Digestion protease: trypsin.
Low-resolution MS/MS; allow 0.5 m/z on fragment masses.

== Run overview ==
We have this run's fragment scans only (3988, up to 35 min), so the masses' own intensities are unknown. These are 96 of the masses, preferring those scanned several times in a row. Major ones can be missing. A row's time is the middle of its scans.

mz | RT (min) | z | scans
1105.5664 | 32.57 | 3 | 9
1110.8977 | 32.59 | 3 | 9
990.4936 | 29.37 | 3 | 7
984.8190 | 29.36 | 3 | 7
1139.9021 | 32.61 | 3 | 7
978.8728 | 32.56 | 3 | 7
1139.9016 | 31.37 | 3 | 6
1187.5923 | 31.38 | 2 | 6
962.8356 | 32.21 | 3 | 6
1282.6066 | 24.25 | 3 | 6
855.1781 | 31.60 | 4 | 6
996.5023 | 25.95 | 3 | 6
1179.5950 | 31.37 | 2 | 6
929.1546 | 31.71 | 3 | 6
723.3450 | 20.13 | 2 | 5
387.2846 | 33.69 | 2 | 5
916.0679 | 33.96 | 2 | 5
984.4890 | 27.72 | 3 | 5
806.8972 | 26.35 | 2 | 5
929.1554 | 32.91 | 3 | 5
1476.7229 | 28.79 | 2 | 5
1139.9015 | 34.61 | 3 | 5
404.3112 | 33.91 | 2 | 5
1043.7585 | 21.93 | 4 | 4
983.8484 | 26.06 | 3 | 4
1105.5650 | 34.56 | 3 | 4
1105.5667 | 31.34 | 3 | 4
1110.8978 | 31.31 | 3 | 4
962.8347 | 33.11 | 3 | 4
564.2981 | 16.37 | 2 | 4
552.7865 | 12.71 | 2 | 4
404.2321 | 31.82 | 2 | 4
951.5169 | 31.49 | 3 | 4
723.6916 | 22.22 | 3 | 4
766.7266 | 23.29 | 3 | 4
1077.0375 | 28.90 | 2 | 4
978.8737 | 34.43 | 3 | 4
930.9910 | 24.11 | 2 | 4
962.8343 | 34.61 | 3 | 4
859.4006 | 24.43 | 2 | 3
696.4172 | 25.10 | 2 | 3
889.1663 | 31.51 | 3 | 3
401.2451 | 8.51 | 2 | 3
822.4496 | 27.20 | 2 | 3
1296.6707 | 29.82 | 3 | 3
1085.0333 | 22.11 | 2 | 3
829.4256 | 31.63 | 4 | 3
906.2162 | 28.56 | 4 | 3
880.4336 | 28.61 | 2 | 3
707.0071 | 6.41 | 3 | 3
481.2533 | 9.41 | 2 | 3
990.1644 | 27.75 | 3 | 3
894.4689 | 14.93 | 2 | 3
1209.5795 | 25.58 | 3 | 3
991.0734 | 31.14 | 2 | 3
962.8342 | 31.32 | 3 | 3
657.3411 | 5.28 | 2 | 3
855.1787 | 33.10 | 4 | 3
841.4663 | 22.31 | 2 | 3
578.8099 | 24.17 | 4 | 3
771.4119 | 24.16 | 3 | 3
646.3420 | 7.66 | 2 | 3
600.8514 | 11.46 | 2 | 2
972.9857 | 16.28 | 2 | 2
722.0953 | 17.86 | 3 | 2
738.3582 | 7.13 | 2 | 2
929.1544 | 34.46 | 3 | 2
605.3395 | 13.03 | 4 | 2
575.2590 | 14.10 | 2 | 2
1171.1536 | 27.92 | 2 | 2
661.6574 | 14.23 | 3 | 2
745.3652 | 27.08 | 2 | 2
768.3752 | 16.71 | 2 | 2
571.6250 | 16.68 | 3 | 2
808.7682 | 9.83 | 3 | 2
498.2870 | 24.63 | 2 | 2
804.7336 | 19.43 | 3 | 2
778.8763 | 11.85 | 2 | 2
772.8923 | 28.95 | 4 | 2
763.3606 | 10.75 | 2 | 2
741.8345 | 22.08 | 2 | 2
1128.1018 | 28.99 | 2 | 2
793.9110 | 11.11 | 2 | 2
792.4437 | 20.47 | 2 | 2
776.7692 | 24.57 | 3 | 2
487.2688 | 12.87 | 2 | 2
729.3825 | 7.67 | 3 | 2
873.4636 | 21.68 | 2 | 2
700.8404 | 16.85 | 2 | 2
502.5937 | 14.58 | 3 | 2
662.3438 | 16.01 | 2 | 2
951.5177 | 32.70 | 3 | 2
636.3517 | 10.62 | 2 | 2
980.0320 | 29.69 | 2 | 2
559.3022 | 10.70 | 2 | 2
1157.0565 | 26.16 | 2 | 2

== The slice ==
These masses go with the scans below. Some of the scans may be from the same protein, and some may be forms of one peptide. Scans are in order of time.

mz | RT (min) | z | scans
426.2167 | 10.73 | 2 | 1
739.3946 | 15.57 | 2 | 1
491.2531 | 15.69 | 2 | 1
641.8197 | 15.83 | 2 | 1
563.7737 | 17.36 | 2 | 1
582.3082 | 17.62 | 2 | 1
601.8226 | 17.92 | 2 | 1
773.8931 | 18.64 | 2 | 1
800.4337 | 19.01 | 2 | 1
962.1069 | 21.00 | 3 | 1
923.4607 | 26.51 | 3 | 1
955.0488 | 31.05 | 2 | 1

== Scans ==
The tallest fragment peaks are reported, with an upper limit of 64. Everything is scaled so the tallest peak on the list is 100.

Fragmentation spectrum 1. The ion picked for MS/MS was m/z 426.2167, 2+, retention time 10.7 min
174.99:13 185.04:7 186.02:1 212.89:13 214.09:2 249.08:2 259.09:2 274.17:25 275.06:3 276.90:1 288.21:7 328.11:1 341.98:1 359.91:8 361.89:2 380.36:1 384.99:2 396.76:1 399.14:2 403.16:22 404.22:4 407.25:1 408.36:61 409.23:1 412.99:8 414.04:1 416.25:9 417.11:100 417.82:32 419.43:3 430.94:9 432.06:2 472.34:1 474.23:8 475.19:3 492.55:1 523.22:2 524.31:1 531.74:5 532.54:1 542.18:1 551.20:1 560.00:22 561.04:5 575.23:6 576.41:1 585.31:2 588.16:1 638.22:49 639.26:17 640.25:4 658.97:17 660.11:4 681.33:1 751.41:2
Rank 1: EFTAEVR (near certain)
From: Large ribosomal subunit protein uL15 (rplO, A0A1C0XEX4, Ralstonia pickettii)
Fragment annotation: [(174.99, "y1"), (249.08, "a2"), (259.09, "b2-H2O"), (274.17, "y2"), (288.21, "y5++"), (403.16, "y3"), (404.22, "y3 isotope"), (417.11, "parent-H2O++"), (474.23, "y4"), (475.19, "y4 isotope"), (575.23, "y5"), (576.41, "y5 isotope")]

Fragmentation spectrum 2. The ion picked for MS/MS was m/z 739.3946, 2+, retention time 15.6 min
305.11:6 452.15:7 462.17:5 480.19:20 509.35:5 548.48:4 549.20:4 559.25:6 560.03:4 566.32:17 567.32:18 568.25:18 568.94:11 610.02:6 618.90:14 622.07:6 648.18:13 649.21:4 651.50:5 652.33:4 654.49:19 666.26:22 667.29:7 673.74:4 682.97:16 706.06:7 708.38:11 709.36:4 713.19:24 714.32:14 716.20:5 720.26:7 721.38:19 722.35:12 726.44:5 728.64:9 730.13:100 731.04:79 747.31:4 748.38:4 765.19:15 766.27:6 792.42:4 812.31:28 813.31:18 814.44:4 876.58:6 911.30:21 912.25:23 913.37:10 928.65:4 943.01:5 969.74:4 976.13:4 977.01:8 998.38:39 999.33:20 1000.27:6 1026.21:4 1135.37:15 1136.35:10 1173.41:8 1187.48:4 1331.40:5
Rank 1: IGATHSVVFGGFSAK (near certain)
From: Acetyl-coenzyme A synthetase (acsA, B2U6V1, Ralstonia pickettii)
Fragment annotation: [(305.11, "y3"), (462.17, "b5-H2O"), (480.19, "b5"), (566.32, "y6"), (567.32, "b6"), (568.25, "y11++"), (618.90, "y12++"), (648.18, "b7-H2O"), (649.21, "b7-H2O isotope"), (654.49, "y13++"), (666.26, "b7"), (667.29, "b7 isotope"), (682.97, "y14++"), (713.19, "y7"), (714.32, "y7 isotope"), (730.13, "parent-H2O++"), (747.31, "b8-H2O"), (765.19, "b8"), (766.27, "b8 isotope"), (812.31, "y8"), (813.31, "y8 isotope"), (911.30, "y9"), (912.25, "b9"), (913.37, "b9 isotope"), (998.38, "y10"), (999.33, "y10 isotope"), (1026.21, "b11"), (1135.37, "y11"), (1136.35, "y11 isotope"), (1173.41, "b12"), (1331.40, "b14")]

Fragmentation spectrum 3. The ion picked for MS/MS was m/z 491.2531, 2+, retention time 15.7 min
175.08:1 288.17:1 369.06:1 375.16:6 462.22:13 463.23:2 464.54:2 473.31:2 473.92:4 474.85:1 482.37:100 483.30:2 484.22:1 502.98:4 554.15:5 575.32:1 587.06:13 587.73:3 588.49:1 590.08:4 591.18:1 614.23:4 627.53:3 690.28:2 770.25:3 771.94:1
Rank 1: QYDLSSLR (near certain)
From: Acetyl-coenzyme A synthetase (acsA, B2U6V1, Ralstonia pickettii)
Fragment annotation: [(175.08, "y1"), (288.17, "y2"), (375.16, "y3"), (462.22, "y4"), (463.23, "y4 isotope"), (482.37, "parent-H2O++"), (590.08, "b5-NH3"), (591.18, "b5-NH3 isotope")]

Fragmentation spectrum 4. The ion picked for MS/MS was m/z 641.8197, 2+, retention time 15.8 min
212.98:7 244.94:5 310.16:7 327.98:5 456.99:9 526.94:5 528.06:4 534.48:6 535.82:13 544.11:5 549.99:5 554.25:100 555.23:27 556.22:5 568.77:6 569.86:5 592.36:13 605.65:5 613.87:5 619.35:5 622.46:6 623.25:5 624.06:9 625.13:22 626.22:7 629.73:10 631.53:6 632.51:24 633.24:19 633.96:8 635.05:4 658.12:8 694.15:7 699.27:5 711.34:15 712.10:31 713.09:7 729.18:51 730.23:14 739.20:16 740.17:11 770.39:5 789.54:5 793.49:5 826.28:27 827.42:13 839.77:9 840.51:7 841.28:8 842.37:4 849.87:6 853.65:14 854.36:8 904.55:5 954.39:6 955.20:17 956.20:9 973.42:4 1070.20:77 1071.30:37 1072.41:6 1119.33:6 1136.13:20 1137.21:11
Rank 1: VLDESNAPFYK (near certain)
From: Acetyl-coenzyme A synthetase (acsA, B2U6V1, Ralstonia pickettii)
Fragment annotation: [(212.98, "b2"), (327.98, "b3"), (456.99, "y3 or b4"), (535.82, "y9++"), (544.11, "b5"), (554.25, "y4"), (555.23, "y4 isotope"), (592.36, "y10++"), (625.13, "y5"), (626.22, "y5 isotope"), (632.51, "parent-H2O++"), (658.12, "b6"), (711.34, "b7-H2O"), (712.10, "b7-NH3"), (713.09, "b7-NH3 isotope"), (729.18, "b7"), (730.23, "b7 isotope"), (739.20, "y6"), (826.28, "y7 or b8"), (955.20, "y8"), (973.42, "b9"), (1070.20, "y9"), (1071.30, "y9 isotope"), (1119.33, "b10-NH3"), (1136.13, "b10"), (1137.21, "b10 isotope")]

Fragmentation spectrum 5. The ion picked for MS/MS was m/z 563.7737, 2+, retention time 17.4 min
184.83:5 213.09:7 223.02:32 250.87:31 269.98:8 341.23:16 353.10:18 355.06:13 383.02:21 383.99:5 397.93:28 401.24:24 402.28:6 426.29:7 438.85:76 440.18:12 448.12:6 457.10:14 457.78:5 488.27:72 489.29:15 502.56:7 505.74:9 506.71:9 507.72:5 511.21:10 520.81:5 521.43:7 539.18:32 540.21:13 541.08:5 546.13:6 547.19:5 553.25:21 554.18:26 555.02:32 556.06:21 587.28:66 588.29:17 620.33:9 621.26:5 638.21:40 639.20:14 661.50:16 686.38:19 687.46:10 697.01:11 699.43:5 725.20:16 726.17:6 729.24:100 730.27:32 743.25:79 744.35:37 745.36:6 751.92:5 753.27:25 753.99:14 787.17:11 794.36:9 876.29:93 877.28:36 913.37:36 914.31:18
Rank 1: SYFPEELGGK (likely)
From: Acetyl-coenzyme A synthetase (acsA, B2U6V1, Ralstonia pickettii), if the peptide is right
Fragment annotation: [(223.02, "a2"), (250.87, "b2"), (397.93, "b3"), (438.85, "y8++"), (555.02, "parent-H2O++"), (729.24, "y7"), (730.27, "y7 isotope"), (753.27, "b6"), (876.29, "y8"), (877.28, "y8 isotope")]

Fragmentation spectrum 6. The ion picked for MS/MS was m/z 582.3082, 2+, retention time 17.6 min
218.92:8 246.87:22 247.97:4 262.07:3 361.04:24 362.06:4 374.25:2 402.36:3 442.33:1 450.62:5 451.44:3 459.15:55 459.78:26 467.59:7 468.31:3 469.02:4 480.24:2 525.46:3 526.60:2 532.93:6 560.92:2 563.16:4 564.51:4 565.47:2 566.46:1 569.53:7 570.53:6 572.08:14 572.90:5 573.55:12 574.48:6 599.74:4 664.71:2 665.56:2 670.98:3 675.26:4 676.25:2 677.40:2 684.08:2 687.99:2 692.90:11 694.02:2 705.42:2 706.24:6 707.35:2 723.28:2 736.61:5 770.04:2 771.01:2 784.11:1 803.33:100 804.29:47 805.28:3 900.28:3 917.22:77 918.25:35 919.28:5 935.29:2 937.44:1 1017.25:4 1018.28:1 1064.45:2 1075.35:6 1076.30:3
Rank 1: VFNPPESFVK (near certain)
From: Acetyl-coenzyme A synthetase (acsA, B2U6V1, Ralstonia pickettii)
Fragment annotation: [(218.92, "a2"), (246.87, "b2"), (361.04, "b3"), (362.06, "b3 isotope"), (459.15, "y8++"), (706.24, "y6"), (707.35, "y6 isotope"), (803.33, "y7"), (804.29, "y7 isotope"), (917.22, "y8"), (1017.25, "b9"), (1018.28, "b9 isotope")]

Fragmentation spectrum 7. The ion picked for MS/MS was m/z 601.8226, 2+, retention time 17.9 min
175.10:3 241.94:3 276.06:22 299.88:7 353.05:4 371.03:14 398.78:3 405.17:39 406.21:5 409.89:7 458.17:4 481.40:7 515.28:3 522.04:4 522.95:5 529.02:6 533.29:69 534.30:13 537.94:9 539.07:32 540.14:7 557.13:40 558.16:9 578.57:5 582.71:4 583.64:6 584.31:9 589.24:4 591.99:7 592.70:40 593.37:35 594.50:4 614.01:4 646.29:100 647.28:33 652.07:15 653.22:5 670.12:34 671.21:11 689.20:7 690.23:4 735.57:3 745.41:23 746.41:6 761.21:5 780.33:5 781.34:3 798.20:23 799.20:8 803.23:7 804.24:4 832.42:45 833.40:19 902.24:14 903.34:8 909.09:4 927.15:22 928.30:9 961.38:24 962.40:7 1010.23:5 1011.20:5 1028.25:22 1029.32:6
Rank 1: AGIESVLQETR (near certain)
From: Acetyl-coenzyme A synthetase (acsA, B2U6V1, Ralstonia pickettii)
Fragment annotation: [(175.10, "y1"), (241.94, "b3"), (276.06, "y2"), (353.05, "b4-H2O"), (371.03, "b4"), (405.17, "y3"), (406.21, "y3 isotope"), (458.17, "b5"), (533.29, "y4"), (534.30, "y4 isotope"), (537.94, "y9++"), (557.13, "b6"), (558.16, "b6 isotope"), (592.70, "parent-H2O++"), (646.29, "y5"), (647.28, "y5 isotope"), (652.07, "b7-H2O"), (653.22, "b7-H2O isotope"), (670.12, "b7"), (671.21, "b7 isotope"), (745.41, "y6"), (746.41, "y6 isotope"), (780.33, "b8-H2O"), (798.20, "b8"), (799.20, "b8 isotope"), (832.42, "y7"), (833.40, "y7 isotope"), (927.15, "b9"), (928.30, "b9 isotope"), (961.38, "y8"), (962.40, "y8 isotope"), (1028.25, "b10"), (1029.32, "b10 isotope")]

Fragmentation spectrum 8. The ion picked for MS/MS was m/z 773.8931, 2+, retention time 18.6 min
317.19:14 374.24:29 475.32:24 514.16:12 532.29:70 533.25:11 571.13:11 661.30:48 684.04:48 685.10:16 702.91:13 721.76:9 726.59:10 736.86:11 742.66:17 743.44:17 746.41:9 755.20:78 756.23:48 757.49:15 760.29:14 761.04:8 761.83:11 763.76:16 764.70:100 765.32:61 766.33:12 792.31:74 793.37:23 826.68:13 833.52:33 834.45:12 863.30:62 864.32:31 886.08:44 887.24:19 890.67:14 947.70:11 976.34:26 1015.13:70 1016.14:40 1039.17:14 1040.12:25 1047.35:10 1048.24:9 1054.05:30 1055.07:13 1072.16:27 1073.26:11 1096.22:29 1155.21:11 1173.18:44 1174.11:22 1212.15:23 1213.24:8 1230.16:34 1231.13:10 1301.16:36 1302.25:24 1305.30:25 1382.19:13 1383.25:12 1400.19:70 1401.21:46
Rank 1: AIADEALAMEGTGAVK (near certain)
From: a variant or close relative of Acetyl-coenzyme A synthetase (acsA, B2U6V1, Ralstonia pickettii)
Fragment annotation: [(532.29, "y6"), (533.25, "y6 isotope"), (571.13, "b6"), (661.30, "y7"), (684.04, "b7"), (685.10, "b7 isotope"), (755.20, "b8"), (756.23, "b8 isotope"), (764.70, "parent-H2O++"), (792.31, "y8"), (793.37, "y8 isotope"), (863.30, "y9"), (864.32, "y9 isotope"), (886.08, "b9"), (887.24, "b9 isotope"), (976.34, "y10"), (1015.13, "b10"), (1016.14, "b10 isotope"), (1047.35, "y11"), (1072.16, "b11"), (1073.26, "b11 isotope"), (1155.21, "b12-H2O"), (1173.18, "b12"), (1174.11, "b12 isotope"), (1212.15, "b13-H2O"), (1213.24, "b13-H2O isotope"), (1230.16, "b13"), (1231.13, "b13 isotope"), (1301.16, "b14"), (1302.25, "b14 isotope"), (1400.19, "b15"), (1401.21, "b15 isotope")]

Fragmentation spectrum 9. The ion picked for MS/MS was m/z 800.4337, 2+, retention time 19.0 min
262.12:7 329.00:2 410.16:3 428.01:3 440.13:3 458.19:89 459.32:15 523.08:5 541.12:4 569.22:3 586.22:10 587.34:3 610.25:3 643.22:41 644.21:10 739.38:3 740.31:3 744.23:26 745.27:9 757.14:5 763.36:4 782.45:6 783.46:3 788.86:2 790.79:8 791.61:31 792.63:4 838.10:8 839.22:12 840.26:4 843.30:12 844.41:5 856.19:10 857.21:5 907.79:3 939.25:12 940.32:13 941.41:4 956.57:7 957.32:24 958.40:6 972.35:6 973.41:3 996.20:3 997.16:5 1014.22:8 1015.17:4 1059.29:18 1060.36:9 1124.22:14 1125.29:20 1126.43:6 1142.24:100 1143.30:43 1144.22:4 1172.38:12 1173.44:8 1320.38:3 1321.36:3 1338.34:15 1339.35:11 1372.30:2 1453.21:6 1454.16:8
Rank 1: LNTVLSEVTGQPVDK (near certain)
From: ATP-dependent Clp protease proteolytic subunit (clpP, A0A1C0XKI0, Ralstonia pickettii)
Fragment annotation: [(262.12, "y2"), (329.00, "b3"), (410.16, "b4-H2O"), (428.01, "b4"), (440.13, "y4-H2O"), (458.19, "y4"), (459.32, "y4 isotope"), (523.08, "b5-H2O"), (541.12, "b5"), (569.22, "y5-NH3"), (586.22, "y5"), (587.34, "y5 isotope"), (610.25, "b6-H2O"), (643.22, "y6"), (644.21, "y6 isotope"), (739.38, "b7-H2O"), (744.23, "y7"), (745.27, "y7 isotope"), (757.14, "b7"), (791.61, "parent-H2O++"), (838.10, "b8-H2O"), (839.22, "b8-NH3"), (840.26, "b8-NH3 isotope"), (843.30, "y8"), (844.41, "y8 isotope"), (856.19, "b8"), (857.21, "b8 isotope"), (939.25, "b9-H2O"), (940.32, "b9-NH3"), (941.41, "b9-NH3 isotope"), (957.32, "b9"), (958.40, "b9 isotope"), (972.35, "y9"), (973.41, "y9 isotope"), (996.20, "b10-H2O"), (1014.22, "b10"), (1015.17, "b10 isotope"), (1059.29, "y10"), (1060.36, "y10 isotope"), (1124.22, "b11-H2O"), (1125.29, "b11-NH3"), (1126.43, "b11-NH3 isotope"), (1142.24, "b11"), (1143.30, "b11 isotope"), (1172.38, "y11"), (1173.44, "y11 isotope"), (1320.38, "b13-H2O"), (1338.34, "b13"), (1339.35, "b13 isotope")]

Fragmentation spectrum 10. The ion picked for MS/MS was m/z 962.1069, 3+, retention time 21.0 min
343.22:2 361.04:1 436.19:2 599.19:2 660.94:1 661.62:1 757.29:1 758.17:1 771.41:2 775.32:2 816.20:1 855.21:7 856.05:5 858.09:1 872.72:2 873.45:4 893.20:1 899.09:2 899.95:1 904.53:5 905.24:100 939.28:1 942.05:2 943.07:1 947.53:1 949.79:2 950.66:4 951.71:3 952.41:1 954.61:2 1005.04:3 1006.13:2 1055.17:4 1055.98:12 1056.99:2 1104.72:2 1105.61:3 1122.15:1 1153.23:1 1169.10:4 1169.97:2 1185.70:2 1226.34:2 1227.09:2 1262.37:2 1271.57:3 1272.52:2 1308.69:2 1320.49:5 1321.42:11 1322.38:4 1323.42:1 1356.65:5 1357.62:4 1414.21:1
Rank 1: ATPYDQVTTYNNFYEFGTDKADPAR (near certain)
From: Protein-methionine-sulfoxide reductase catalytic subunit MsrP (msrP, A0A7X2LDG4, Ralstonia pickettii)
Fragment annotation: [(775.32, "b7"), (873.45, "y8"), (904.53, "b15++"), (905.24, "y23+++"), (954.61, "y16++"), (1005.04, "y17++"), (1169.10, "y20++"), (1271.57, "b22++"), (1356.65, "y23++")]

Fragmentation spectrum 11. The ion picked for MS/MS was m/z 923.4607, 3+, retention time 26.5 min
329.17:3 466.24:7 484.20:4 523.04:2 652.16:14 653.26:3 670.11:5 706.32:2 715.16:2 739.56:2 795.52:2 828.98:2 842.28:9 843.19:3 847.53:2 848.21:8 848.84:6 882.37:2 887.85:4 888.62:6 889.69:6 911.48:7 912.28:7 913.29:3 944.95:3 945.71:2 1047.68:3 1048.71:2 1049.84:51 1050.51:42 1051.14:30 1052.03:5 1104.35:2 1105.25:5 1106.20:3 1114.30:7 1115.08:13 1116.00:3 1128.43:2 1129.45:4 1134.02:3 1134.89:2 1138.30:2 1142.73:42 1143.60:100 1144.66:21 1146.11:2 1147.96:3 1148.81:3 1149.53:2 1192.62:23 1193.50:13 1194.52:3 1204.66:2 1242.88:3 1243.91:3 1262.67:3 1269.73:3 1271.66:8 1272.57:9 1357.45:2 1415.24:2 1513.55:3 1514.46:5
Rank 1: LLGTVGEPINPEAWMWYHTNIGGGR (very likely)
From: Acetyl-coenzyme A synthetase (acsA, B2U6V1, Ralstonia pickettii)
Fragment annotation: [(329.17, "y4-NH3"), (466.24, "b5-H2O"), (484.20, "b5"), (652.16, "b7-H2O"), (653.26, "b7-H2O isotope"), (842.28, "y23-H2O+++"), (887.85, "y15++"), (944.95, "y16++"), (1049.84, "y18++"), (1142.73, "y20++"), (1192.62, "y21++"), (1271.66, "y23++")]

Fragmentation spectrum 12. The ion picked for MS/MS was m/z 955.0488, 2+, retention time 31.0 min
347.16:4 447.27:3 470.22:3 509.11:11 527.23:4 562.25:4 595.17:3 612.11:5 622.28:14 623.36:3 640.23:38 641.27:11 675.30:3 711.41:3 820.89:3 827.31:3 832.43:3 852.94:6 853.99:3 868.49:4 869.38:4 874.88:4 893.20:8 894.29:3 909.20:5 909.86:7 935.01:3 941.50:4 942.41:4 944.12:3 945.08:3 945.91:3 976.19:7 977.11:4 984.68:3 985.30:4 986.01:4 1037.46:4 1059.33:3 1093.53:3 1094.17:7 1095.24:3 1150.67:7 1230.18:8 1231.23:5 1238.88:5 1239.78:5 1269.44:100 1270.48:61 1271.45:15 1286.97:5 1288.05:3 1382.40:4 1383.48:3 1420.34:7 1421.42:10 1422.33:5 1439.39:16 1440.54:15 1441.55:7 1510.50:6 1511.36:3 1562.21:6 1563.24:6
Rank 1: LGDLAGLPIEEIDLLSLK (very likely)
From: Large ribosomal subunit protein uL15 (rplO, A0A1C0XEX4, Ralstonia pickettii)
Fragment annotation: [(347.16, "y3"), (509.11, "b6-H2O"), (527.23, "b6"), (612.11, "a7"), (622.28, "b7-H2O"), (623.36, "b7-H2O isotope"), (640.23, "b7"), (641.27, "b7 isotope"), (1059.33, "y9"), (1269.44, "y11"), (1270.48, "y11 isotope"), (1421.42, "a14 or y13-H2O"), (1439.39, "y13"), (1440.54, "y13 isotope"), (1510.50, "y14"), (1511.36, "y14 isotope")]

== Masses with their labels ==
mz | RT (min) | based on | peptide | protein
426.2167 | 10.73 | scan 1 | EFTAEVR | rplO
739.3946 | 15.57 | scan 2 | IGATHSVVFGGFSAK | acsA
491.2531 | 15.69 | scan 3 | QYDLSSLR | acsA
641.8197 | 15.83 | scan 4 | VLDESNAPFYK | acsA
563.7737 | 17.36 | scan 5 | SYFPEELGGK (uncertain) | acsA, if the peptide is right
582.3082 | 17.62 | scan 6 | VFNPPESFVK | acsA
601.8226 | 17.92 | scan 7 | AGIESVLQETR | acsA
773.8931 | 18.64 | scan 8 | AIADEALAMEGTGAVK | a variant or close relative of acsA
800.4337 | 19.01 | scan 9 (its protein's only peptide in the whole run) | LNTVLSEVTGQPVDK | clpP (rests on one peptide)
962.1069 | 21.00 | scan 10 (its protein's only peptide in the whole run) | ATPYDQVTTYNNFYEFGTDKADPAR | msrP (rests on one peptide)
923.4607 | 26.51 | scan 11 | LLGTVGEPINPEAWMWYHTNIGGGR | acsA
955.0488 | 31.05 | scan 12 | LGDLAGLPIEEIDLLSLK | rplO

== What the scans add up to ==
- Scans 1 and 12: 2 peptides of Large ribosomal subunit protein uL15 (rplO, A0A1C0XEX4, Ralstonia pickettii). These scans cover residues 72-96 of its 143 residues.
- Scans 2, 3, 4, 6, 7, 8 and 11: 7 peptides of Acetyl-coenzyme A synthetase (acsA, B2U6V1, Ralstonia pickettii) or of its close relatives. Scan 5 may belong here too.